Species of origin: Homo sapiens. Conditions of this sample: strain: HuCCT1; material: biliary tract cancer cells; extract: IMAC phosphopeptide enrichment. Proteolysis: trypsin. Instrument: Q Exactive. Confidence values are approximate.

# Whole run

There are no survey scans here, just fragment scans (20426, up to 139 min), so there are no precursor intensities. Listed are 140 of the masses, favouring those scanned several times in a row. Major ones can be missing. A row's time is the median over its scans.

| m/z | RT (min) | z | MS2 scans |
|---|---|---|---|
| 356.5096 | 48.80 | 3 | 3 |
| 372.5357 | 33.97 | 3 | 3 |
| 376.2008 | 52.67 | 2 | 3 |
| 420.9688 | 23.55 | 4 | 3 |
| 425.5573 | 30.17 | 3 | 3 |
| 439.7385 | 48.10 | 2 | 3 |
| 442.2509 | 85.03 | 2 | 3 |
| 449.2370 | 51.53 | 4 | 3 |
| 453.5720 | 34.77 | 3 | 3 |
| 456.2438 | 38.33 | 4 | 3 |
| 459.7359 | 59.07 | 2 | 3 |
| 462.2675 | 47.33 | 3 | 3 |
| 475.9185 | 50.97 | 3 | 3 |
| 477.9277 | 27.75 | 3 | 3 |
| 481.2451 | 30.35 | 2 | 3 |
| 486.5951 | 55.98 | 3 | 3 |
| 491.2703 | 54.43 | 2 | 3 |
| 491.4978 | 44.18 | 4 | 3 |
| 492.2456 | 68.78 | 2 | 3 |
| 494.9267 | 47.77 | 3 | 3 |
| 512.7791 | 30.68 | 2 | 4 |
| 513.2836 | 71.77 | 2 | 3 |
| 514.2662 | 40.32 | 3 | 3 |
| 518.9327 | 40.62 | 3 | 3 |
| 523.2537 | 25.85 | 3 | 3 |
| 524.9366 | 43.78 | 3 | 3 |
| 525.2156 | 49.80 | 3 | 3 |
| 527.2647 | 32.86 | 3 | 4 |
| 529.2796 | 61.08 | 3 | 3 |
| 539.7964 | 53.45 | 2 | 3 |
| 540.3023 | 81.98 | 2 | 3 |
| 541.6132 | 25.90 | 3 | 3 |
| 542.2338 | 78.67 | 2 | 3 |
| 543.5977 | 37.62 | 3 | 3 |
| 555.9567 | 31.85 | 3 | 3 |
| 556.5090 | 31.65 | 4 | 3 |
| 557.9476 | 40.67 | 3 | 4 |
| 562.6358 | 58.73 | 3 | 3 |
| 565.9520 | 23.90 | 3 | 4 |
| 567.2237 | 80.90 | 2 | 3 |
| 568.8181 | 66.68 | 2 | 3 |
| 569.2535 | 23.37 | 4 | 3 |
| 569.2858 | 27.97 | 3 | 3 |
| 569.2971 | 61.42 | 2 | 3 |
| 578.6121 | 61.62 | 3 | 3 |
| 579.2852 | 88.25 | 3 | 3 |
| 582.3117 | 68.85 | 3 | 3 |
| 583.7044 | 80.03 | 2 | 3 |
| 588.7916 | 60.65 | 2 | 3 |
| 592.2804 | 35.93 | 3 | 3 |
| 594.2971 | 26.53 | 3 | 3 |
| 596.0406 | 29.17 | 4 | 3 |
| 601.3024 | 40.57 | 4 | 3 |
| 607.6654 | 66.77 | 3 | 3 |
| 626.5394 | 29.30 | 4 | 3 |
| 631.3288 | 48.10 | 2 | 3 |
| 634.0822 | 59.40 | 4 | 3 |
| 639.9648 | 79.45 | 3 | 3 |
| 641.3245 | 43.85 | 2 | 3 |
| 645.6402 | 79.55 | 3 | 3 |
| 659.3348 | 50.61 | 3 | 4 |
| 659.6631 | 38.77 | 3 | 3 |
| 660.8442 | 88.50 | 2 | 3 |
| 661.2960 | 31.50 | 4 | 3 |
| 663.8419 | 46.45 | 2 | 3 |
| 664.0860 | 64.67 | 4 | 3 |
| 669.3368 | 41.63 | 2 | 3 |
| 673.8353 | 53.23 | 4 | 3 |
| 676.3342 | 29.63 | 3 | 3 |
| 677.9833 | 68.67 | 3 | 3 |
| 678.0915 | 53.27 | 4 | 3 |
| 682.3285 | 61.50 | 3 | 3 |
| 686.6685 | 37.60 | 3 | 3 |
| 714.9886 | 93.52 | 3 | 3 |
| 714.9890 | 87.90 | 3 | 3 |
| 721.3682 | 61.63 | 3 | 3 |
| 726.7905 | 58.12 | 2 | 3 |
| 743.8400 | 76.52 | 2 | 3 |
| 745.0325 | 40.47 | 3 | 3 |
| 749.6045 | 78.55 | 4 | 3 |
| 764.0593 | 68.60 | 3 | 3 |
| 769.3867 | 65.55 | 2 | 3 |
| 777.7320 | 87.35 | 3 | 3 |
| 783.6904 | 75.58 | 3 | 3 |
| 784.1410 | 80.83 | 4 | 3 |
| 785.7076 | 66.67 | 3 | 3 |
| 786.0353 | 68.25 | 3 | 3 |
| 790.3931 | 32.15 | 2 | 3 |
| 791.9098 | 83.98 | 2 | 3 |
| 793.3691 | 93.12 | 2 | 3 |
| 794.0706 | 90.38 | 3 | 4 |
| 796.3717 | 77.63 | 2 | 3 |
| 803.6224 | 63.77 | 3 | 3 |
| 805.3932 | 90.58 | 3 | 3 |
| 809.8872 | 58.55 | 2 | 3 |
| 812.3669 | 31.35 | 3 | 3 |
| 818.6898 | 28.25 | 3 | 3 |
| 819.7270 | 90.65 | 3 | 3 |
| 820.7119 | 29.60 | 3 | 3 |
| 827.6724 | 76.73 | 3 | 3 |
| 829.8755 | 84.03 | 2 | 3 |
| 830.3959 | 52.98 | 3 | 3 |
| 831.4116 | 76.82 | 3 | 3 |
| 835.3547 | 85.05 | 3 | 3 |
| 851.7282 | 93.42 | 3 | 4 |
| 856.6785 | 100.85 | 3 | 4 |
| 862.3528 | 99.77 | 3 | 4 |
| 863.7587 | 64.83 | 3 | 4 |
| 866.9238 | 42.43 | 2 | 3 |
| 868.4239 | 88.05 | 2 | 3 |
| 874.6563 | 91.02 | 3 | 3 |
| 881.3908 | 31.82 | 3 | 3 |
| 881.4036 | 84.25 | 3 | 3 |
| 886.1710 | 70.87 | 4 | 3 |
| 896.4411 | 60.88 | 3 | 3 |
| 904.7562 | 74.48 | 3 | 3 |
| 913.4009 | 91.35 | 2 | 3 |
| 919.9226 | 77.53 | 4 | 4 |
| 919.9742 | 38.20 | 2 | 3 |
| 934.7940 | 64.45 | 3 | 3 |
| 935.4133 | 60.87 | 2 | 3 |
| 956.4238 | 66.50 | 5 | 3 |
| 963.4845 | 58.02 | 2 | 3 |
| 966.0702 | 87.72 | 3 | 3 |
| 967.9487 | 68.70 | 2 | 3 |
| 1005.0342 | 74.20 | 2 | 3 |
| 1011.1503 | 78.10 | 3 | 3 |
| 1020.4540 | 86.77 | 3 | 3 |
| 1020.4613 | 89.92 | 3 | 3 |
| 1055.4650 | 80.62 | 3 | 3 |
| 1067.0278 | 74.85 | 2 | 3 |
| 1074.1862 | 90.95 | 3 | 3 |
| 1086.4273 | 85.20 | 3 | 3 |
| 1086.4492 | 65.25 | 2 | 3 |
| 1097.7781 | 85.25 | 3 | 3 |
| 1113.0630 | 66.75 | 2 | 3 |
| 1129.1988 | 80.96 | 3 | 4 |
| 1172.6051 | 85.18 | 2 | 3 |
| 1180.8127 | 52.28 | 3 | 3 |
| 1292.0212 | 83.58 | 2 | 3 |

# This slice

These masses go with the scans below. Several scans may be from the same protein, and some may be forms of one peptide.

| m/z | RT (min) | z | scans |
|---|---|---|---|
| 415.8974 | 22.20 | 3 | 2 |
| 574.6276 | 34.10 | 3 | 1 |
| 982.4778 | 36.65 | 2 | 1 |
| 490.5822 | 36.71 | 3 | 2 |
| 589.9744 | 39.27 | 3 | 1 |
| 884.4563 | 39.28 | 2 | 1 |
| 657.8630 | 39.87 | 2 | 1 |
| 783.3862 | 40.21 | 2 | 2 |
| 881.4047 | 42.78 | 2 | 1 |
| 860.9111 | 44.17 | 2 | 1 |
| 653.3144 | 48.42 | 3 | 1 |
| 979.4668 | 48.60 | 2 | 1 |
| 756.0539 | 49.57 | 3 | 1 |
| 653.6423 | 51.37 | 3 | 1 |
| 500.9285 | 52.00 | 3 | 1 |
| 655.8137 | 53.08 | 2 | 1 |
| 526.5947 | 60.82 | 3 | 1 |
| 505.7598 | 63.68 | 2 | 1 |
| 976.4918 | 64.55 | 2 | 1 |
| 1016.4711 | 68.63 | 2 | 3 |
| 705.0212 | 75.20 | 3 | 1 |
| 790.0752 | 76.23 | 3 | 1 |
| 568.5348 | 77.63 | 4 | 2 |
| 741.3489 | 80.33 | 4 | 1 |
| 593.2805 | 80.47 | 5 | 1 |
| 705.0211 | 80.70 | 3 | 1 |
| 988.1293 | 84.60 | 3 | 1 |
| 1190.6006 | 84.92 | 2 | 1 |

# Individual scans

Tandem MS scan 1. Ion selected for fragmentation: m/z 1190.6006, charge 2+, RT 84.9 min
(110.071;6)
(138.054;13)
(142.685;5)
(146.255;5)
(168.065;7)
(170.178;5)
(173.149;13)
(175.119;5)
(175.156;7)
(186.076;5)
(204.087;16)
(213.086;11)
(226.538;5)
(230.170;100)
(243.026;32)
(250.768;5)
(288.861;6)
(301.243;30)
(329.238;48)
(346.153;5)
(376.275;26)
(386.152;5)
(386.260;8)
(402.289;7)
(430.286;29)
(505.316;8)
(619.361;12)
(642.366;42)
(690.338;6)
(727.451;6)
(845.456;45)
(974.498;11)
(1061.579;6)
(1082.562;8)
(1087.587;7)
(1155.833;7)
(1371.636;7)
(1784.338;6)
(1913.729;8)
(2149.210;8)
Peak identities: 213.09 (internal PD) | 230.17 (whole tag) | 301.24 (a1) | 329.24 (b1) | 376.28 (y1) | 402.29 (a2) | 430.29 (b2) | 505.32 (y2) | 619.36 (y3) | 642.37 (b4) | 845.46 (y5) | 974.50 (y6) | 1082.56 (b8-H3PO4) | 1087.59 (y7)
Top hit: [TMT6plex]-VTPDIEES[Phospho]LLEPENEK[TMT6plex] (prob. 99%)
Protein: Scaffold attachment factor B2 (SAFB2, Q14151)

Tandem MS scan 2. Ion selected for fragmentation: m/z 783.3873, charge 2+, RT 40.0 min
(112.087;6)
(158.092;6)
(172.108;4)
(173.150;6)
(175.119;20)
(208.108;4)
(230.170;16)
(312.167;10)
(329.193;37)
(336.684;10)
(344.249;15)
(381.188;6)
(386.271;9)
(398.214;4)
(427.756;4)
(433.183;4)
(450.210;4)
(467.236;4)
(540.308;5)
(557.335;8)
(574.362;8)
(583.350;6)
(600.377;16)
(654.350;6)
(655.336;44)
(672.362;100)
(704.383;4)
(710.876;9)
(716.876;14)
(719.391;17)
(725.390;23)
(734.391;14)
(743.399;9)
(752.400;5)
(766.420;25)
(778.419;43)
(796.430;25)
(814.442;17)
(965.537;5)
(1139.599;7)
Peak identities: 112.09 (immonium R-NH3) | 158.09 (y1-NH3) | 175.12 (y1) | 230.17 (whole tag) | 312.17 (y3-NH3) | 329.19 (y3) | 386.27 (b1) | 398.21 (y4-H3PO4) | 540.31 (b3-NH3) | 557.34 (b3) | 654.35 (b4-H2O) | 655.34 (b4-NH3) | 672.36 (b4) | 734.39 (precursor-H3PO4++) | 796.43 (y8-H3PO4) | 965.54 (b7-H2O) | 1139.60 (b9-H3PO4)
Top hit: [TMT6plex]-RGNDPLTSS[Phospho]PGR (prob. 95%)
Protein: DNA replication licensing factor MCM2 (MCM2, P49736)

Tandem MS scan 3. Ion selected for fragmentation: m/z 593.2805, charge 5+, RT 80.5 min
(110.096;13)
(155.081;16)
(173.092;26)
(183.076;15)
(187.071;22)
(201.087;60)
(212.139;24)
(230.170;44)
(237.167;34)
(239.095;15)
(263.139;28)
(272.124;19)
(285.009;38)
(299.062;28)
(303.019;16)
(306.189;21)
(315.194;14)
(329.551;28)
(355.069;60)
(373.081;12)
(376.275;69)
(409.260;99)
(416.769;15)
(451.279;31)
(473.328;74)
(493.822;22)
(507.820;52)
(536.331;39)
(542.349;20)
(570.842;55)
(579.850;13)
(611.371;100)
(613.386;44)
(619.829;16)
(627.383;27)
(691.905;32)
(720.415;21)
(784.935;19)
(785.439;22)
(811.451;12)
Peak identities: 230.17 (whole tag) | 237.17 (y2++) | 272.12 (internal AEA) | 315.19 (y4-H3PO4++) | 376.28 (y1) | 416.77 (b4++) | 451.28 (b5-H3PO4++) | 473.33 (y2) | 507.82 (b6-H3PO4++) | 536.33 (b7-H3PO4++) | 542.35 (y3-H3PO4) | 619.83 (b8-H3PO4++)
Top hit: [TMT6plex]-SSK[TMT6plex]AS[Phospho]LGS[Phospho]LEGEAEAEASS[Phospho]PK[TMT6plex] (prob. 55%); or [TMT6plex]-SSK[TMT6plex]AS[Phospho]LGSLEGEAEAEAS[Phospho]S[Phospho]PK[TMT6plex] (prob. 15%); or [TMT6plex]-SS[Phospho]K[TMT6plex]ASLGS[Phospho]LEGEAEAEASS[Phospho]PK[TMT6plex] (prob. 5%)
The site of the modification is ambiguous.
Protein: Neuroblast differentiation-associated protein AHNAK (AHNAK, Q09666), if the peptide is right

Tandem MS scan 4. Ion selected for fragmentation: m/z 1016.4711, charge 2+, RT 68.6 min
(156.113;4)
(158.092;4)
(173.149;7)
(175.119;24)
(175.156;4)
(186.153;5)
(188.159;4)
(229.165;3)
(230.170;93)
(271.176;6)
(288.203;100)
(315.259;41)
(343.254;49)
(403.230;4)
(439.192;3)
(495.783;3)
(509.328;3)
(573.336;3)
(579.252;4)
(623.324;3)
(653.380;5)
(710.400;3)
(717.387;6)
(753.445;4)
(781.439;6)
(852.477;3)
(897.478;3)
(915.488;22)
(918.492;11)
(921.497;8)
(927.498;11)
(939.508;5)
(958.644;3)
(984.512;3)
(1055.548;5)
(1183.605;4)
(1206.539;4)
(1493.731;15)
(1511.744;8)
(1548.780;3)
Peak identities: 158.09 (y1-NH3) | 175.12 (y1) | 230.17 (whole tag) | 271.18 (y2-NH3) | 288.20 (y2) | 315.26 (a1) | 343.25 (b1) | 403.23 (y3) | 509.33 (b3-H3PO4) | 573.34 (y5) | 653.38 (b5-H3PO4) | 710.40 (b6-H3PO4) | 717.39 (y7) | 781.44 (b7-H3PO4) | 852.48 (b8-H3PO4) | 897.48 (y9-H2O) | 915.49 (y9) | 984.51 (y10-H3PO4) | 1055.55 (y11-H3PO4) | 1183.61 (y13-H3PO4) | 1206.54 (y12-H2O)
Top hit: [TMT6plex]-LPS[Phospho]GSGAAS[Phospho]PTGSAVDIR (prob. 60%); or [TMT6plex]-LPSGS[Phospho]GAAS[Phospho]PTGSAVDIR (prob. 30%); or [TMT6plex]-LPS[Phospho]GSGAASPT[Phospho]GSAVDIR (prob. 5%)
The site of the modification is ambiguous.
Protein: Neuroblast differentiation-associated protein AHNAK (AHNAK, Q09666)

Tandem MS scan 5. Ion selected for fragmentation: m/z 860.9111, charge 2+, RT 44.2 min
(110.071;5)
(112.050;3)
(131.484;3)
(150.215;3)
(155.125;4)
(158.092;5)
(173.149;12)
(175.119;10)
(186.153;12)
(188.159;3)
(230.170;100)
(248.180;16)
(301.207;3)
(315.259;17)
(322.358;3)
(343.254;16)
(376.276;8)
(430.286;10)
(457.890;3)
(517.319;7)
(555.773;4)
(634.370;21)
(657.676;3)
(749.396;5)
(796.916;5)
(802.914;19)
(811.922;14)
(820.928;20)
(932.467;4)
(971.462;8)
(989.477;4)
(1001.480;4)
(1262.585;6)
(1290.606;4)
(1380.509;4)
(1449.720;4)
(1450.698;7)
Peak identities: 230.17 (whole tag) | 315.26 (a1) | 343.25 (b1) | 376.28 (y1) | 430.29 (b2) | 517.32 (b3) | 634.37 (y4) | 749.40 (y5) | 811.92 (precursor-H3PO4++) | 932.47 (y7-H3PO4) | 989.48 (b8-H3PO4)
Top hit: [TMT6plex]-LSSSSS[Phospho]NDSGNK[TMT6plex] (prob. 50%); or [TMT6plex]-LSSSS[Phospho]SNDSGNK[TMT6plex] (prob. 25%); or [TMT6plex]-LSSS[Phospho]SSNDSGNK[TMT6plex] (prob. 20%)
The site of the modification is ambiguous.
Protein: Neuroblast differentiation-associated protein AHNAK (AHNAK, Q09666)

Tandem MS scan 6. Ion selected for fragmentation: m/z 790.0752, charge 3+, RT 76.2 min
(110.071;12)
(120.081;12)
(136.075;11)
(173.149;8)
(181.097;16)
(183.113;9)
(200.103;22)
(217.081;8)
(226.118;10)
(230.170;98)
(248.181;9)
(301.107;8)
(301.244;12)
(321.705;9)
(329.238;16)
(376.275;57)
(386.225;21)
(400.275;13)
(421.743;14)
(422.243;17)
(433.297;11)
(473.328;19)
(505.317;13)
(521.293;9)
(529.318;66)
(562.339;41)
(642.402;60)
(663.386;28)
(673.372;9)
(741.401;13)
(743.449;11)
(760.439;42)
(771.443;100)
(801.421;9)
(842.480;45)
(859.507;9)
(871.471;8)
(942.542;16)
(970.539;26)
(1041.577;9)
Peak identities: 200.10 (internal AQ) | 217.08 (internal SE) | 230.17 (whole tag) | 301.24 (a1) | 329.24 (b1) | 376.28 (y1) | 400.28 (b2) | 422.24 (y6-H3PO4++) | 505.32 (y2) | 529.32 (b3) | 562.34 (y3) | 642.40 (b4) | 663.39 (y4) | 743.45 (a5) | 760.44 (y5) | 771.44 (b5) | 842.48 (b6) | 942.54 (y7-H3PO4) | 970.54 (b7) | 1041.58 (b8)
Top hit: [TMT6plex]-VAELEAQAASEVT[Phospho]PTGEK[TMT6plex] (prob. 98%)
Protein: Homer protein homolog 3 (HOMER3, Q9NSC5)

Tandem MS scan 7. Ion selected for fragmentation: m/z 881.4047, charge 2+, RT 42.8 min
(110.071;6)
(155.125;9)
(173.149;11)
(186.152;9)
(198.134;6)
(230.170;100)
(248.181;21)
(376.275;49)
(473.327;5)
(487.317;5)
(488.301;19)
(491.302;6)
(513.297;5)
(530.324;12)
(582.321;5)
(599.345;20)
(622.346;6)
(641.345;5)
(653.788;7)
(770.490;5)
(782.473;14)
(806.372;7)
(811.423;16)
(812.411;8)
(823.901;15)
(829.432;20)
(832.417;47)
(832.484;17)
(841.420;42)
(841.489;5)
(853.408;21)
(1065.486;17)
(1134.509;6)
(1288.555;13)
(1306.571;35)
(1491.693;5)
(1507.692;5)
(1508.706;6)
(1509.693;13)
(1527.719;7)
Peak identities: 230.17 (whole tag) | 376.28 (y1) | 491.30 (y2) | 513.30 (b3-NH3) | 530.32 (b3) | 599.35 (b4-H3PO4) | 622.35 (y3) | 811.42 (b6-H3PO4) | 832.42 (precursor-H3PO4++) | 853.41 (y5) | 1065.49 (y7) | 1134.51 (y8-H3PO4) | 1288.56 (b10-H3PO4)
Top hit: [TMT6plex]-GSRS[Phospho]PDAC[Carbamidomethyl]MDK[TMT6plex] (prob. 99%)
Protein: Transcription factor TFIIIB component B'' homolog (BDP1, A6H8Y1)

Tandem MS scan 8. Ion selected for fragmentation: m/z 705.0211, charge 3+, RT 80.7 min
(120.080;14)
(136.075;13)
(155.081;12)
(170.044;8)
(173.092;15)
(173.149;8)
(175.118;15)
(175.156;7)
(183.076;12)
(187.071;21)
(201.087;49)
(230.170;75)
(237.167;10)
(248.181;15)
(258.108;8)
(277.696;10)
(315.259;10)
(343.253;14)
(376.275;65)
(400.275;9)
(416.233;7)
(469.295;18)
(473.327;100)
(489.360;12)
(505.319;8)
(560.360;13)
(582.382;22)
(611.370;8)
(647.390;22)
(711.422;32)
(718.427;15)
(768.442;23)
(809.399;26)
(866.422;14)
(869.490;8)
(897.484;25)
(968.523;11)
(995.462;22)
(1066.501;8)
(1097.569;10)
Peak identities: 173.09 (internal EA-CO) | 183.08 (internal EA-H2O) | 187.07 (internal EG) | 201.09 (internal EA) | 230.17 (whole tag) | 237.17 (y2++) | 258.11 (internal GEA) | 315.26 (a1) | 343.25 (b1) | 376.28 (y1) | 400.28 (b2) | 469.30 (b3-H3PO4) | 473.33 (y2) | 560.36 (y3) | 582.38 (b4-H3PO4) | 647.39 (y4) | 711.42 (b5-H3PO4) | 718.43 (y5) | 768.44 (b6-H3PO4) | 809.40 (b5) | 866.42 (b6) | 897.48 (b7-H3PO4) | 968.52 (b8-H3PO4) | 995.46 (b7) | 1066.50 (b8) | 1097.57 (b9-H3PO4)
Top hit: [TMT6plex]-LGS[Phospho]LEGEAEAEASSPK[TMT6plex] (prob. 99%)
Protein: Neuroblast differentiation-associated protein AHNAK (AHNAK, Q09666)

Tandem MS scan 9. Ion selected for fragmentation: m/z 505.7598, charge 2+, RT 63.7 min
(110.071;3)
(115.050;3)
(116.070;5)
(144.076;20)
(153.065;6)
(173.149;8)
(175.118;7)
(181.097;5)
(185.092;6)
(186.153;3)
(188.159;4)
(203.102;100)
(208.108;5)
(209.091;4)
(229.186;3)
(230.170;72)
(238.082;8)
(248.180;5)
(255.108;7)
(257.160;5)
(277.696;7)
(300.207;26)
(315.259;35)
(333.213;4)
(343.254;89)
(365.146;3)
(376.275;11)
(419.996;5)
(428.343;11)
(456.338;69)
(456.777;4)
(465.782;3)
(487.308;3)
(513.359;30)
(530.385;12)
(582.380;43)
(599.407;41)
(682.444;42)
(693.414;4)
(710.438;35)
Peak identities: 185.09 (y2-H2O) | 203.10 (y2) | 230.17 (whole tag) | 315.26 (a1) | 343.25 (b1) | 428.34 (a2) | 456.34 (b2) | 456.78 (precursor-H3PO4++) | 513.36 (b3) | 582.38 (b4-H3PO4) | 710.44 (b5-H3PO4)
Top hit: [TMT6plex]-LLGS[Phospho]QPS (prob. 99%)
Protein: Ubiquilin-1 (UBQLN1, Q9UMX0) (or a close relative)

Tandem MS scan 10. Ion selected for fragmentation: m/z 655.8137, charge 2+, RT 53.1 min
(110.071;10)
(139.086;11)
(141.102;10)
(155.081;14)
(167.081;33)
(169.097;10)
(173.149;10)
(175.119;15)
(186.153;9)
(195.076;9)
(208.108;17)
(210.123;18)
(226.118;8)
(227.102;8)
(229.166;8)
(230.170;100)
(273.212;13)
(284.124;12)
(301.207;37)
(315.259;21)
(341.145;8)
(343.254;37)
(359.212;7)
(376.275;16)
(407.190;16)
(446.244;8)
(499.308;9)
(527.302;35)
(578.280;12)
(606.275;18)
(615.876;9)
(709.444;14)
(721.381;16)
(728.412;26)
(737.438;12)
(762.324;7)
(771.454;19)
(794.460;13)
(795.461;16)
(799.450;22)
Peak identities: 230.17 (whole tag) | 315.26 (a1) | 343.25 (b1) | 728.41 (b6) | 771.45 (a7) | 799.45 (b7)
Top hit: [TMT6plex]-LPSGSGAAS[Phospho]PTG (prob. 30%)
Protein: Neuroblast differentiation-associated protein AHNAK (AHNAK, Q09666), if the peptide is right

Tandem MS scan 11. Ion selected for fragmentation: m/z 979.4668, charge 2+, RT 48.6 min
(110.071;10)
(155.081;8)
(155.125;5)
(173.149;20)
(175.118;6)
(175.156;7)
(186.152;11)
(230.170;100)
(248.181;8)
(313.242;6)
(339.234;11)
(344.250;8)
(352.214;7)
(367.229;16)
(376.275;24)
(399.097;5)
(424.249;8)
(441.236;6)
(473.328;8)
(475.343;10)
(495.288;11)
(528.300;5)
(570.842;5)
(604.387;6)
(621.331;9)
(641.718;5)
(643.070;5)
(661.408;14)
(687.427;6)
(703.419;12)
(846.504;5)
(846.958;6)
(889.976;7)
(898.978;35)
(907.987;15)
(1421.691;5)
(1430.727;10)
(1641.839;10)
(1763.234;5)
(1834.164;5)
Peak identities: 110.07 (immonium H) | 230.17 (whole tag) | 339.23 (a1) | 367.23 (b1) | 376.28 (y1) | 424.25 (b2) | 475.34 (y2) | 495.29 (b3) | 604.39 (y3) | 621.33 (b5-H3PO4) | 687.43 (y4-CH4SO)
Top hit: [TMT6plex]-HGAGS[Phospho]GC[Carbamidomethyl]LGTM[Oxidation]EVK[TMT6plex] (prob. 75%); or [TMT6plex]-HGAGSGC[Carbamidomethyl]LGT[Phospho]M[Oxidation]EVK[TMT6plex] (prob. 25%)
The site of the modification is ambiguous.
Protein: Partitioning defective 6 homolog beta (PARD6B, Q9BYG5)

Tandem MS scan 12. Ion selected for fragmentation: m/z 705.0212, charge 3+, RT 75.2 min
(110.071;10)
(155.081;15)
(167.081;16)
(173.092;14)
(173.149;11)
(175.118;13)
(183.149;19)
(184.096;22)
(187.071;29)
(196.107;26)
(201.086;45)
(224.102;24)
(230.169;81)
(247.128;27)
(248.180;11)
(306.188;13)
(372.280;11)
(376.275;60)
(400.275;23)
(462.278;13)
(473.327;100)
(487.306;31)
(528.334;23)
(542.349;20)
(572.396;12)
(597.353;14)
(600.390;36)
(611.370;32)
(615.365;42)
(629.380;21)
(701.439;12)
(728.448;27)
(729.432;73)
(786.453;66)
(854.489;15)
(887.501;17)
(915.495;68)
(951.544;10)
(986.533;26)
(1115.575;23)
The same precursor as scan 8, but 6 min earlier. A modification may sit on another residue here, which would move the fragments between the two sites. The peaks in common include scan 8's b2, y1 and y2.
Peak identities: 173.09 (internal EA-CO) | 187.07 (internal EG) | 201.09 (internal EA) | 230.17 (whole tag) | 372.28 (a2) | 376.28 (y1) | 400.28 (b2) | 473.33 (y2) | 487.31 (b3) | 542.35 (y3-H3PO4) | 572.40 (a4) | 600.39 (b4) | 629.38 (y4-H3PO4) | 701.44 (a5) | 729.43 (b5) | 786.45 (b6) | 887.50 (a7) | 915.50 (b7) | 986.53 (b8) | 1115.58 (b9)
Top hit: [TMT6plex]-LGSLEGEAEAEASS[Phospho]PK[TMT6plex] (prob. 95%)
Protein: Neuroblast differentiation-associated protein AHNAK (AHNAK, Q09666)

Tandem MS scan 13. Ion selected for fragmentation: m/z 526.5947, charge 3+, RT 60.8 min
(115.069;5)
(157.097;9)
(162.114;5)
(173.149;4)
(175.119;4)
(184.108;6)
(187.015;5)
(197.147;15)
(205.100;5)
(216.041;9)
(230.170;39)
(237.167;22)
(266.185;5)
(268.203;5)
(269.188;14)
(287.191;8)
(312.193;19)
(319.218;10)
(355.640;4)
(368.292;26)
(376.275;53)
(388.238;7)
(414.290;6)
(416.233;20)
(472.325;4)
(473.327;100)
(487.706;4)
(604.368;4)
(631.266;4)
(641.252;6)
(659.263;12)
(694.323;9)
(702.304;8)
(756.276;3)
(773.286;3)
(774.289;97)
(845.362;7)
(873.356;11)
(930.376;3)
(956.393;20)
Peak identities: 216.04 (immonium Y(ph)) | 230.17 (whole tag) | 237.17 (y2++) | 287.19 (b1) | 376.28 (y1) | 388.24 (a2) | 416.23 (b2) | 473.33 (y2) | 604.37 (y3) | 631.27 (a3) | 641.25 (b3-H2O) | 659.26 (b3) | 756.28 (b4-H2O) | 774.29 (b4) | 845.36 (a5) | 873.36 (b5) | 956.39 (b6-H2O)
Top hit: [TMT6plex]-GEY[Phospho]DVTMPK[TMT6plex] (prob. 99%)
Protein: Neuroblast differentiation-associated protein AHNAK (AHNAK, Q09666)

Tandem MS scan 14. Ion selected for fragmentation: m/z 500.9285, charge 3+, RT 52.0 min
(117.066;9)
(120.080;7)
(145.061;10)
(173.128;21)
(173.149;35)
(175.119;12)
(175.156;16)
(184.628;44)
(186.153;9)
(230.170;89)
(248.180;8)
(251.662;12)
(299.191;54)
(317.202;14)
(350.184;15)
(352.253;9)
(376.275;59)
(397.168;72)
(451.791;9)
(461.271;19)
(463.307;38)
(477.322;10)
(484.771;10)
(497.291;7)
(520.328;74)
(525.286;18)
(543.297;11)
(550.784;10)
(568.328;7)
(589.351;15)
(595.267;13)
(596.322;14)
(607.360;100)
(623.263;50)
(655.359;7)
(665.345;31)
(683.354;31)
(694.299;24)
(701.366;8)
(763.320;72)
Peak identities: 117.07 (internal SG-CO) | 145.06 (internal SG) | 230.17 (whole tag) | 251.66 (y3-H2O++) | 376.28 (y1) | 397.17 (b1) | 463.31 (y2) | 520.33 (y3) | 525.29 (b3-H3PO4) | 589.35 (y4-H2O) | 595.27 (a3) | 596.32 (b4-H3PO4) | 607.36 (y4) | 623.26 (b3) | 683.35 (b5-H3PO4) | 694.30 (b4) | 763.32 (b5-H2O)
Top hit: [TMT6plex]-S[Phospho]PEASISGSK[TMT6plex] (prob. 99%)
Protein: Neuroblast differentiation-associated protein AHNAK (AHNAK, Q09666)

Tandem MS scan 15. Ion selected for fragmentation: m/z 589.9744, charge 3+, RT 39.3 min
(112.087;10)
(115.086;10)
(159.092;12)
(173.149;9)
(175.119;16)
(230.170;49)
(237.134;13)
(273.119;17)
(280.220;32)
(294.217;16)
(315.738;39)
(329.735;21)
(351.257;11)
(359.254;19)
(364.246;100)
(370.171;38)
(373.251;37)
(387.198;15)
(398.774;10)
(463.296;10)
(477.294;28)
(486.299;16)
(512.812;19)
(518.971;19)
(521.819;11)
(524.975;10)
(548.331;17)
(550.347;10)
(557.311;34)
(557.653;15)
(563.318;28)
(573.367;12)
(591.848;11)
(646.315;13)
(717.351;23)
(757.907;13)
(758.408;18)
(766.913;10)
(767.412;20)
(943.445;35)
Peak identities: 112.09 (immonium R-NH3) | 175.12 (y1) | 230.17 (whole tag) | 294.22 (b1++) | 329.74 (b2++) | 364.25 (b3-H3PO4++) | 557.31 (precursor-H3PO4+++) | 943.45 (y8)
Top hit: [TMT6plex]-K[TMT6plex]AS[Phospho]DNEEAPLR (prob. 90%)
Protein: Anion exchange protein 4 (SLC4A9, Q96Q91)

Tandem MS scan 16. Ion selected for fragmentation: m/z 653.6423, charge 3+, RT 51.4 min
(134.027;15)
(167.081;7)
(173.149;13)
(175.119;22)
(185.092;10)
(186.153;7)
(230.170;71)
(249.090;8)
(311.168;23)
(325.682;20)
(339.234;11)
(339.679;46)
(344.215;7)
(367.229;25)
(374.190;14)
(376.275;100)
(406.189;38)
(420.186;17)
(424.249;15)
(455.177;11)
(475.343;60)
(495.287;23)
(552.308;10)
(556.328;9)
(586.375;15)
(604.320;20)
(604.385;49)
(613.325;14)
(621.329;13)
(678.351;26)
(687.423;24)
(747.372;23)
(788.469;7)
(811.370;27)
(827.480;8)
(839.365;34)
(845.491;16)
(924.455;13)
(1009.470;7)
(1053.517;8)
Peak identities: 230.17 (whole tag) | 249.09 (internal TM[Oxidation]) | 311.17 (b5-H3PO4++) | 339.23 (a1) | 339.68 (b6-H3PO4++) | 367.23 (b1) | 376.28 (y1) | 424.25 (b2) | 475.34 (y2) | 495.29 (b3) | 552.31 (b4) | 586.38 (y3-H2O) | 604.39 (y3) | 621.33 (b5-H3PO4) | 678.35 (b6-H3PO4) | 687.42 (y4-CH4SO) | 747.37 (y13-H3PO4++) | 788.47 (y5-CH4SO) | 845.49 (y6-CH4SO)
Top hit: [TMT6plex]-HGAGS[Phospho]GC[Carbamidomethyl]LGTM[Oxidation]EVK[TMT6plex] as its M+1 isotope (prob. 85%)
Protein: Partitioning defective 6 homolog beta (PARD6B, Q9BYG5)

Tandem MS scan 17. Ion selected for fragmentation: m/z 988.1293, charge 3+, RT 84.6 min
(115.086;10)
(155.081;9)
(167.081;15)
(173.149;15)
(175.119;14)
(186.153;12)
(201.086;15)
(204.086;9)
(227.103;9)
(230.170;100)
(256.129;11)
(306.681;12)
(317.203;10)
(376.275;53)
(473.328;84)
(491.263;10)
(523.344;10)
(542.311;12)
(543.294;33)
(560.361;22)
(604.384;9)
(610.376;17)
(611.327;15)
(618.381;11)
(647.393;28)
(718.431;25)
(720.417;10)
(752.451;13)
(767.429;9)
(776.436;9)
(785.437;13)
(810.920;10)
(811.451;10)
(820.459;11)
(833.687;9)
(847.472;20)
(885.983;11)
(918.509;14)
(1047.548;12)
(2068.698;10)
Relative to scan 8, the neutral mass is about 849.32 Da heavier. The peaks in common include that scan's y1, y2, y3, y4 and y5.
Peak identities: 230.17 (whole tag) | 317.20 (b1) | 376.28 (y1) | 473.33 (y2) | 491.26 (b5-H3PO4++) | 560.36 (y3) | 647.39 (y4) | 718.43 (y5) | 847.47 (y6) | 918.51 (y7) | 1047.55 (y8)
Top hit: [TMT6plex]-SS[Phospho]K[TMT6plex]AS[Phospho]LGS[Phospho]LEGEAEAEASSPK[TMT6plex] (prob. 90%)
Protein: Neuroblast differentiation-associated protein AHNAK (AHNAK, Q09666)

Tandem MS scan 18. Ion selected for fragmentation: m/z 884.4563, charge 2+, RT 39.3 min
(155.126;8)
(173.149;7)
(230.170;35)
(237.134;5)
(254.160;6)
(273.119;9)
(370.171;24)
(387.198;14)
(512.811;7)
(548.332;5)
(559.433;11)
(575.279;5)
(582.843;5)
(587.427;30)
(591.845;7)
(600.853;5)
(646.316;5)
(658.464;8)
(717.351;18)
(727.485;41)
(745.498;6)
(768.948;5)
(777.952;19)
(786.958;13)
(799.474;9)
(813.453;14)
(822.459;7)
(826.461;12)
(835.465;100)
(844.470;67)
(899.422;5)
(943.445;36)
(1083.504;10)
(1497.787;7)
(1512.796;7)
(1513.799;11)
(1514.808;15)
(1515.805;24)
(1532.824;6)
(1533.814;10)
Peak identities: 230.17 (whole tag) | 559.43 (a1) | 587.43 (b1) | 658.46 (b2) | 727.49 (b3-H3PO4) | 835.47 (precursor-H3PO4++) | 943.45 (y8) | 1083.50 (y10-H3PO4)
Top hit: [TMT6plex]-K[TMT6plex]AS[Phospho]DNEEAPLR (prob. 90%)
Protein: Anion exchange protein 4 (SLC4A9, Q96Q91)

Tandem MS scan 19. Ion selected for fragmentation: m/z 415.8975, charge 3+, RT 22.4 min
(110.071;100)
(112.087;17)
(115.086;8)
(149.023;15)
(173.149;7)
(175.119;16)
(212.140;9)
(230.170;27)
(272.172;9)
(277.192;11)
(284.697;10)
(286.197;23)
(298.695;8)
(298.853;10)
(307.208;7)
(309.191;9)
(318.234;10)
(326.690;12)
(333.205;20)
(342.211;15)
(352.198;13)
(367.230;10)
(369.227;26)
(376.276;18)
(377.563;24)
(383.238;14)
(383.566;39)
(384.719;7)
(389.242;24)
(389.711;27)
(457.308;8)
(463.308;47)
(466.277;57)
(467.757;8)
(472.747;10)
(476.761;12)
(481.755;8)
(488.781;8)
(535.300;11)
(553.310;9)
Peak identities: 112.09 (immonium R-NH3) | 175.12 (y1) | 230.17 (whole tag) | 272.17 (y2) | 298.70 (b3-NH3++) | 307.21 (b3++) | 352.20 (y3-NH3) | 369.23 (y3) | 383.24 (precursor-H3PO4+++) | 457.31 (b2) | 466.28 (y4) | 535.30 (y5-H3PO4)
Top hit: [TMT6plex]-ARRS[Phospho]PPPR (prob. 99%)
Protein: Sulfhydryl oxidase 2 (QSOX2, Q6ZRP7)

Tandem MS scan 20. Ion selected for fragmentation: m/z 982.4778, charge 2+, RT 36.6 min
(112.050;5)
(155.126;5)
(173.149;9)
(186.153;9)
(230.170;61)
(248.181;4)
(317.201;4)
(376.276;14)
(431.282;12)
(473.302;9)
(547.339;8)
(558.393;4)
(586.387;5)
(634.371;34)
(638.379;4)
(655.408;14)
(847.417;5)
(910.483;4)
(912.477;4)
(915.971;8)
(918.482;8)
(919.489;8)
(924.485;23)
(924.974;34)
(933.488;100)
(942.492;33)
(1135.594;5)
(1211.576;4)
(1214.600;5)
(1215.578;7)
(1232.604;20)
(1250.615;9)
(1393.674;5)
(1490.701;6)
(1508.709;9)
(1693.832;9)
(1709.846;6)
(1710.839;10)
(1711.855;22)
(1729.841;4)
Peak identities: 230.17 (whole tag) | 317.20 (b1) | 376.28 (y1) | 473.30 (b2) | 547.34 (y3) | 558.39 (a3) | 586.39 (b3) | 634.37 (y4) | 655.41 (b4-H3PO4) | 933.49 (precursor-H3PO4++) | 1211.58 (y10) | 1232.60 (b10-H3PO4) | 1393.67 (y12-H3PO4) | 1490.70 (b13-H3PO4)
Top hit: [TMT6plex]-SRLS[Phospho]SSSSNDSGNK[TMT6plex] (prob. 75%); or [TMT6plex]-SRLSSS[Phospho]SSNDSGNK[TMT6plex] (prob. 5%); or [TMT6plex]-SRLSS[Phospho]SSSNDSGNK[TMT6plex] (prob. 5%); or [TMT6plex]-SRLSSSS[Phospho]SNDSGNK[TMT6plex] (prob. 5%)
The site of the modification is ambiguous.
Protein: Neuroblast differentiation-associated protein AHNAK (AHNAK, Q09666)

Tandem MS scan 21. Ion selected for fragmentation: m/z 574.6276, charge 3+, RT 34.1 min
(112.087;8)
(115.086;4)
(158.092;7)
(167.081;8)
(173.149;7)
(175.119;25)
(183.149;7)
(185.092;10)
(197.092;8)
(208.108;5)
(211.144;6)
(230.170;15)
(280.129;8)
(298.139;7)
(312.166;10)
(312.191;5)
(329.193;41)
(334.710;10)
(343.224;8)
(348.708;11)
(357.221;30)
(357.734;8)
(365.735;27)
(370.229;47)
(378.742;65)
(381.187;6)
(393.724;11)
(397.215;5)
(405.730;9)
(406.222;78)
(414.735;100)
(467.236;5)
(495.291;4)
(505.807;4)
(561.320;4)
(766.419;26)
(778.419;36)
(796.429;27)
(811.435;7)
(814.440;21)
Peak identities: 112.09 (immonium R-NH3) | 158.09 (y1-NH3) | 175.12 (y1) | 183.15 (internal PL-CO) | 211.14 (internal PL) | 230.17 (whole tag) | 312.17 (y3-NH3) | 312.19 (internal PLT) | 329.19 (y3) | 348.71 (b4-NH3++) | 357.22 (b4++) | 405.73 (b5-H2O++) | 406.22 (b5-NH3++) | 414.74 (b5++) | 561.32 (b8-H2O++) | 796.43 (y8-H3PO4) | 811.44 (b5-NH3)
Top hit: [TMT6plex]-RRGNDPLTSS[Phospho]PGR (prob. 60%); or [TMT6plex]-RRGNDPLT[Phospho]SSPGR (prob. 20%); or [TMT6plex]-RRGNDPLTS[Phospho]SPGR (prob. 5%)
The site of the modification is ambiguous.
Protein: DNA replication licensing factor MCM2 (MCM2, P49736)

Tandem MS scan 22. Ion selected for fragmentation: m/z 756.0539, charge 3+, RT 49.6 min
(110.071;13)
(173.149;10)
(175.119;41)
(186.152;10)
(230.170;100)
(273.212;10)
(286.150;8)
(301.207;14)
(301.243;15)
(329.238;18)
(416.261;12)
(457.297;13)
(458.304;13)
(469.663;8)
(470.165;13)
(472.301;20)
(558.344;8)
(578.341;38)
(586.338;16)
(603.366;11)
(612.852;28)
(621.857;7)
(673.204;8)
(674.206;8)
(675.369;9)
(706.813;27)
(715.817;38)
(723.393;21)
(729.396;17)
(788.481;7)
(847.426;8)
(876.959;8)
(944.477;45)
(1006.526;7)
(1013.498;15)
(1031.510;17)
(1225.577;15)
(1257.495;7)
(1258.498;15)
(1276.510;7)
Peak identities: 175.12 (y1) | 230.17 (whole tag) | 286.15 (y2-NH3) | 301.24 (a1) | 329.24 (b1) | 416.26 (y3) | 457.30 (b2) | 472.30 (b4++) | 558.34 (a3) | 578.34 (b6++) | 586.34 (b3) | 612.85 (b7-H2O++) | 621.86 (b7++) | 723.39 (precursor-H3PO4+++) | 876.96 (b13-H3PO4++) | 1013.50 (y10-H3PO4) | 1225.58 (y12-H3PO4)
Top hit: [TMT6plex]-VQEK[TMT6plex]PDSPGGST[Phospho]Q[Deamidated]IQR (prob. 90%)
Protein: Unconventional myosin-IXb (MYO9B, Q13459)

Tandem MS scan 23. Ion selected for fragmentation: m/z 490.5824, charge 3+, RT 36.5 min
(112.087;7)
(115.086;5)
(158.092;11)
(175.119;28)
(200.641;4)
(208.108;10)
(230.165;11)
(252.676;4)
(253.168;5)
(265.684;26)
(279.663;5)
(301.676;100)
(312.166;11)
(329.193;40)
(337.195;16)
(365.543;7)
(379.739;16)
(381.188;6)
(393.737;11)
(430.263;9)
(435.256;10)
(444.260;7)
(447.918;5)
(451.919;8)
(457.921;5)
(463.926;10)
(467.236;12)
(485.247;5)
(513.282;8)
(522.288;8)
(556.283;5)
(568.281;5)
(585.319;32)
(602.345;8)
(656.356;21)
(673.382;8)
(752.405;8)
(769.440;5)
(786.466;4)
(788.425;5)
Peak identities: 112.09 (immonium R-NH3) | 158.09 (y1-NH3) | 175.12 (y1) | 301.68 (b3++) | 312.17 (y3-NH3) | 329.19 (y3) | 337.20 (b4++) | 393.74 (b5++) | 435.26 (b6-H2O++) | 444.26 (b6++) | 457.92 (precursor-H3PO4+++) | 485.25 (y5-H3PO4) | 522.29 (b8-H3PO4++) | 585.32 (b3-NH3) | 602.35 (b3) | 656.36 (b4-NH3) | 673.38 (b4) | 769.44 (b5-NH3) | 786.47 (b5)
Top hit: [TMT6plex]-RTDALTSS[Phospho]PGR (prob. 85%); or [TMT6plex]-RTDALTS[Phospho]SPGR (prob. 10%)
The site of the modification is ambiguous.
Protein: DNA replication licensing factor MCM2 (MCM2, P49736)

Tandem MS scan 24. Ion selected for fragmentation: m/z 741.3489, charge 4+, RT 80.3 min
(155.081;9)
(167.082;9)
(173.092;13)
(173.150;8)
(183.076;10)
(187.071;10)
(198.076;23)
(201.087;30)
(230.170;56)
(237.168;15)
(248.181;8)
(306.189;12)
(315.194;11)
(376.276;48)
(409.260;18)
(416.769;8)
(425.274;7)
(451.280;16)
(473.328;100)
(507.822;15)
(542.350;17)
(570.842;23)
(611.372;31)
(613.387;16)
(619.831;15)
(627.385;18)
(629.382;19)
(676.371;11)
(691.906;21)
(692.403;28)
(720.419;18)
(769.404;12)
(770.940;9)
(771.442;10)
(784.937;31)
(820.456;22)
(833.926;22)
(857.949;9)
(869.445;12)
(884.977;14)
Relative to scan 8, this peptide measures about 849.33 Da heavier. Recurring here: that scan's y1, y2 and y2++.
Peak identities: 173.09 (internal EA-CO) | 183.08 (internal EA-H2O) | 187.07 (internal EG) | 201.09 (internal EA) | 230.17 (whole tag) | 237.17 (y2++) | 315.19 (y4-H3PO4++) | 376.28 (y1) | 416.77 (b4++) | 451.28 (b5-H3PO4++) | 473.33 (y2) | 507.82 (b6-H3PO4++) | 542.35 (y3-H3PO4) | 619.83 (b8-H3PO4++) | 629.38 (y4-H3PO4) | 676.37 (b9-H3PO4++) | 769.40 (b11-H3PO4++) | 833.93 (b12-H3PO4++) | 869.45 (b13-H3PO4++)
Top hit: [TMT6plex]-SSK[TMT6plex]AS[Phospho]LGS[Phospho]LEGEAEAEASS[Phospho]PK[TMT6plex] (prob. 80%); or [TMT6plex]-SS[Phospho]K[TMT6plex]ASLGS[Phospho]LEGEAEAEASS[Phospho]PK[TMT6plex] (prob. 10%); or [TMT6plex]-S[Phospho]SK[TMT6plex]ASLGS[Phospho]LEGEAEAEASS[Phospho]PK[TMT6plex] (prob. 5%)
The site of the modification is ambiguous.
Protein: Neuroblast differentiation-associated protein AHNAK (AHNAK, Q09666)

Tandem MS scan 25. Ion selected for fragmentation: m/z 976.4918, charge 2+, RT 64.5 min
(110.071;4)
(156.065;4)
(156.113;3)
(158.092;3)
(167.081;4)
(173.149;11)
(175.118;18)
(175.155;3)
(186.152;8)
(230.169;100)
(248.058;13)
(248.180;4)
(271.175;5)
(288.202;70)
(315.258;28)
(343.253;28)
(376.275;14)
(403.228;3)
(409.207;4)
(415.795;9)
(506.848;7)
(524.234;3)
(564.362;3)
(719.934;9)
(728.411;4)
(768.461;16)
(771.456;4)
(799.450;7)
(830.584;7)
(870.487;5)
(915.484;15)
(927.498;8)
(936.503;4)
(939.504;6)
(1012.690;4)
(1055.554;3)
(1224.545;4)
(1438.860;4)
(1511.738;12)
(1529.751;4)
Peak identities: 158.09 (y1-NH3) | 175.12 (y1) | 230.17 (whole tag) | 271.18 (y2-NH3) | 288.20 (y2) | 315.26 (a1) | 343.25 (b1) | 403.23 (y3) | 728.41 (b6) | 771.46 (a7) | 799.45 (b7) | 870.49 (b8) | 915.48 (y9) | 927.50 (precursor-H3PO4++) | 939.50 (b9-H3PO4) | 1055.55 (y11-H3PO4) | 1511.74 (y17-H3PO4)
Top hit: [TMT6plex]-LPSGSGAAS[Phospho]PTGSAVDIR (prob. 90%)
Protein: Neuroblast differentiation-associated protein AHNAK (AHNAK, Q09666)

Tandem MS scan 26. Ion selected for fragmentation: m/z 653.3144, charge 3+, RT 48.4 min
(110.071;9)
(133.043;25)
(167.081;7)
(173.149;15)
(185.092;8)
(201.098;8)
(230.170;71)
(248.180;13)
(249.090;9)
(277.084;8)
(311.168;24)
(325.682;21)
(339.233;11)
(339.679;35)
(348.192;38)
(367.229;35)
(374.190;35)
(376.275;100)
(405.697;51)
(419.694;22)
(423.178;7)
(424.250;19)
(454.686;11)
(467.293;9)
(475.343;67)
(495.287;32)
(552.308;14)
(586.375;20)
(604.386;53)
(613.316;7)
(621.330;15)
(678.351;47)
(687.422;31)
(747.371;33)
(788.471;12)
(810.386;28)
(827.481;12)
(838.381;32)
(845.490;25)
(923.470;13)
Peak identities: 110.07 (immonium H) | 133.04 (immonium C(cam)) | 230.17 (whole tag) | 249.09 (internal TM[Oxidation]) | 277.08 (internal M[Oxidation]E) | 311.17 (b5-H3PO4++) | 339.23 (a1) | 339.68 (b6-H3PO4++) | 367.23 (b1) | 376.28 (y1) | 419.69 (b7-H3PO4++) | 424.25 (b2) | 467.29 (a3) | 475.34 (y2) | 495.29 (b3) | 552.31 (b4) | 586.38 (y3-H2O) | 604.39 (y3) | 621.33 (b5-H3PO4) | 678.35 (b6-H3PO4) | 687.42 (y4-CH4SO) | 747.37 (y13-H3PO4++) | 788.47 (y5-CH4SO) | 838.38 (b7-H3PO4) | 845.49 (y6-CH4SO)
Top hit: [TMT6plex]-HGAGS[Phospho]GC[Carbamidomethyl]LGTM[Oxidation]EVK[TMT6plex] (prob. 99%)
Protein: Partitioning defective 6 homolog beta (PARD6B, Q9BYG5)

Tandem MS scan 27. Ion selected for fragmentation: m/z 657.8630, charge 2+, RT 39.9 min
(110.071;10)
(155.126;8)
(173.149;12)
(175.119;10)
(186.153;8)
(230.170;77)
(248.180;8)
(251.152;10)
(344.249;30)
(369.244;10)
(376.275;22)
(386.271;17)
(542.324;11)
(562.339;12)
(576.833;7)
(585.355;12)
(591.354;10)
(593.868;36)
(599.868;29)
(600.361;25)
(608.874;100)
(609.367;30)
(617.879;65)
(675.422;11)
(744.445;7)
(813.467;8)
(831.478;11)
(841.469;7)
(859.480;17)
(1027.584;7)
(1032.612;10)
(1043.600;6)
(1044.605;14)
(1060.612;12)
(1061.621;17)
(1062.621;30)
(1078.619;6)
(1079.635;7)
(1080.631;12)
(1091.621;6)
Peak identities: 230.17 (whole tag) | 376.28 (y1) | 386.27 (b1) | 542.32 (b3-H3PO4) | 562.34 (y3) | 608.87 (precursor-H3PO4++) | 675.42 (y4) | 744.45 (y5-H3PO4) | 831.48 (y6-H3PO4) | 841.47 (b6-H3PO4)
Top hit: [TMT6plex]-RSS[Phospho]LGEK[TMT6plex] (prob. 85%); or [TMT6plex]-RS[Phospho]SLGEK[TMT6plex] (prob. 15%)
The site of the modification is ambiguous.
Protein: Rab11 family-interacting protein 5 (RAB11FIP5, Q9BXF6)

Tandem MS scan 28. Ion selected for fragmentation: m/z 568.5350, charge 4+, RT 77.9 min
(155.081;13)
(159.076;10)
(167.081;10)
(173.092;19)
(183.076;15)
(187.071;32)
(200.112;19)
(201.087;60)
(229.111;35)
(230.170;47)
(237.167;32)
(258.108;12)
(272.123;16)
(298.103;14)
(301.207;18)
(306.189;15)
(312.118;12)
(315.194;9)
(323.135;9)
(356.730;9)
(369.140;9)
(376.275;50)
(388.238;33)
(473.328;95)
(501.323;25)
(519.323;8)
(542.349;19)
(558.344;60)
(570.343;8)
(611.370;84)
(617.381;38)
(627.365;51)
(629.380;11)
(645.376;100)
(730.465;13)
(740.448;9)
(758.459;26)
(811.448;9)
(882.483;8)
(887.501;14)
Relative to scan 12, this peptide measures about 158.07 Da heavier. The peaks in common include scan 12's y1 and y2. Moved by the same mass: scan 12's b2 to 558.34 (b4 here), b3 to 645.38 (b5 here), b4 to 758.46 (b6 here), b5 to 887.50 (b7 here).
Peak identities: 159.08 (internal AS) | 173.09 (internal EA-CO) | 183.08 (internal EA-H2O) | 187.07 (internal EG) | 201.09 (internal EA) | 230.17 (whole tag) | 237.17 (y2++) | 258.11 (internal GEA) | 272.12 (internal AEA) | 301.21 (b1) | 315.19 (y4-H3PO4++) | 376.28 (y1) | 388.24 (b2) | 473.33 (y2) | 501.32 (b3) | 542.35 (y3-H3PO4) | 558.34 (b4) | 617.38 (a5) | 627.37 (b5-H2O) | 629.38 (y4-H3PO4) | 645.38 (b5) | 730.47 (a6) | 740.45 (b6-H2O) | 758.46 (b6) | 887.50 (b7)
Top hit: [TMT6plex]-ASLGSLEGEAEAEASS[Phospho]PK[TMT6plex] (prob. 95%)
Protein: Neuroblast differentiation-associated protein AHNAK (AHNAK, Q09666)

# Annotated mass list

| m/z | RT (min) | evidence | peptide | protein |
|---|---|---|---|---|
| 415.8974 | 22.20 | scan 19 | [TMT6plex]-ARRS[Phospho]PPPR | QSOX2 |
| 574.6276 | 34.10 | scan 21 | [TMT6plex]-RRGNDPLTSS[Phospho]PGR (site uncertain) | MCM2 |
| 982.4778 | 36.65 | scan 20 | [TMT6plex]-SRLS[Phospho]SSSSNDSGNK[TMT6plex] (site uncertain) | AHNAK |
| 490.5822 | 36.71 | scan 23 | [TMT6plex]-RTDALTSS[Phospho]PGR (site uncertain) | MCM2 |
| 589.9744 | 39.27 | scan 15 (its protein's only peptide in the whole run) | [TMT6plex]-K[TMT6plex]AS[Phospho]DNEEAPLR | SLC4A9 (rests on one peptide) |
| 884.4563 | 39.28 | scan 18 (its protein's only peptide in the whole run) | [TMT6plex]-K[TMT6plex]AS[Phospho]DNEEAPLR | SLC4A9 (rests on one peptide) |
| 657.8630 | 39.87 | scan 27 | [TMT6plex]-RSS[Phospho]LGEK[TMT6plex] (site uncertain) | RAB11FIP5 |
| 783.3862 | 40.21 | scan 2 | [TMT6plex]-RGNDPLTSS[Phospho]PGR | MCM2 |
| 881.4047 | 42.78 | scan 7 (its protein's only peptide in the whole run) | [TMT6plex]-GSRS[Phospho]PDAC[Carbamidomethyl]MDK[TMT6plex] | BDP1 (rests on one peptide) |
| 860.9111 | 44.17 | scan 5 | [TMT6plex]-LSSSSS[Phospho]NDSGNK[TMT6plex] (site uncertain) | AHNAK |
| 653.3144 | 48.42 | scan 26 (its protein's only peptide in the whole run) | [TMT6plex]-HGAGS[Phospho]GC[Carbamidomethyl]LGTM[Oxidation]EVK[TMT6plex] | PARD6B (rests on one peptide) |
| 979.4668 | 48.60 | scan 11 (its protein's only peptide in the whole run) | [TMT6plex]-HGAGS[Phospho]GC[Carbamidomethyl]LGTM[Oxidation]EVK[TMT6plex] (site uncertain) | PARD6B (rests on one peptide) |
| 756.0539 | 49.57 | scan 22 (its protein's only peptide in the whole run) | [TMT6plex]-VQEK[TMT6plex]PDSPGGST[Phospho]Q[Deamidated]IQR | MYO9B (rests on one peptide) |
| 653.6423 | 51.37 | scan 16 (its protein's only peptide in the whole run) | [TMT6plex]-HGAGS[Phospho]GC[Carbamidomethyl]LGTM[Oxidation]EVK[TMT6plex] as its M+1 isotope | PARD6B (rests on one peptide) |
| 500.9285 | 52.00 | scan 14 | [TMT6plex]-S[Phospho]PEASISGSK[TMT6plex] | AHNAK |
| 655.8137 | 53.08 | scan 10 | [TMT6plex]-LPSGSGAAS[Phospho]PTG (only a guess) | AHNAK, if the peptide is right |
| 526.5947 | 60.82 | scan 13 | [TMT6plex]-GEY[Phospho]DVTMPK[TMT6plex] | AHNAK |
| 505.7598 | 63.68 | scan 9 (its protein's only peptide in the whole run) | [TMT6plex]-LLGS[Phospho]QPS | UBQLN1 (or a close relative) (rests on one peptide) |
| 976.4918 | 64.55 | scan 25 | [TMT6plex]-LPSGSGAAS[Phospho]PTGSAVDIR | AHNAK |
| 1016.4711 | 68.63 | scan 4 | [TMT6plex]-LPS[Phospho]GSGAAS[Phospho]PTGSAVDIR (site uncertain) | AHNAK |
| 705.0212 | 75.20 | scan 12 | [TMT6plex]-LGSLEGEAEAEASS[Phospho]PK[TMT6plex] | AHNAK |
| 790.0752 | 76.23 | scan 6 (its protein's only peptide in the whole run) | [TMT6plex]-VAELEAQAASEVT[Phospho]PTGEK[TMT6plex] | HOMER3 (rests on one peptide) |
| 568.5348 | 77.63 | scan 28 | [TMT6plex]-ASLGSLEGEAEAEASS[Phospho]PK[TMT6plex] | AHNAK |
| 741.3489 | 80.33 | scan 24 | [TMT6plex]-SSK[TMT6plex]AS[Phospho]LGS[Phospho]LEGEAEAEASS[Phospho]PK[TMT6plex] (site uncertain) | AHNAK |
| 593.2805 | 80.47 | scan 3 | [TMT6plex]-SSK[TMT6plex]AS[Phospho]LGS[Phospho]LEGEAEAEASS[Phospho]PK[TMT6plex] (uncertain) | AHNAK, if the peptide is right |
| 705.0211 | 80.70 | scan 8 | [TMT6plex]-LGS[Phospho]LEGEAEAEASSPK[TMT6plex] | AHNAK |
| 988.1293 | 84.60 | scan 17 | [TMT6plex]-SS[Phospho]K[TMT6plex]AS[Phospho]LGS[Phospho]LEGEAEAEASSPK[TMT6plex] | AHNAK |
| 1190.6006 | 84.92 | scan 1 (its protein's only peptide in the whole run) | [TMT6plex]-VTPDIEES[Phospho]LLEPENEK[TMT6plex] | SAFB2 (rests on one peptide) |

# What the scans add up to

- Scans 2, 21 and 23: 3 peptides of DNA replication licensing factor MCM2 (MCM2, P49736). These scans cover residues 18-30 and 34-44 of its 904 residues.
- Scans 4, 5, 8, 12, 13, 14, 17, 20, 24, 25 and 28: 8 peptides of Neuroblast differentiation-associated protein AHNAK (AHNAK, Q09666). These scans cover residues 208-225, 834-842, 5731-5740, 5745-5765 and 5860-5873 of its 5890 residues. Scans 3 and 10 may belong here too.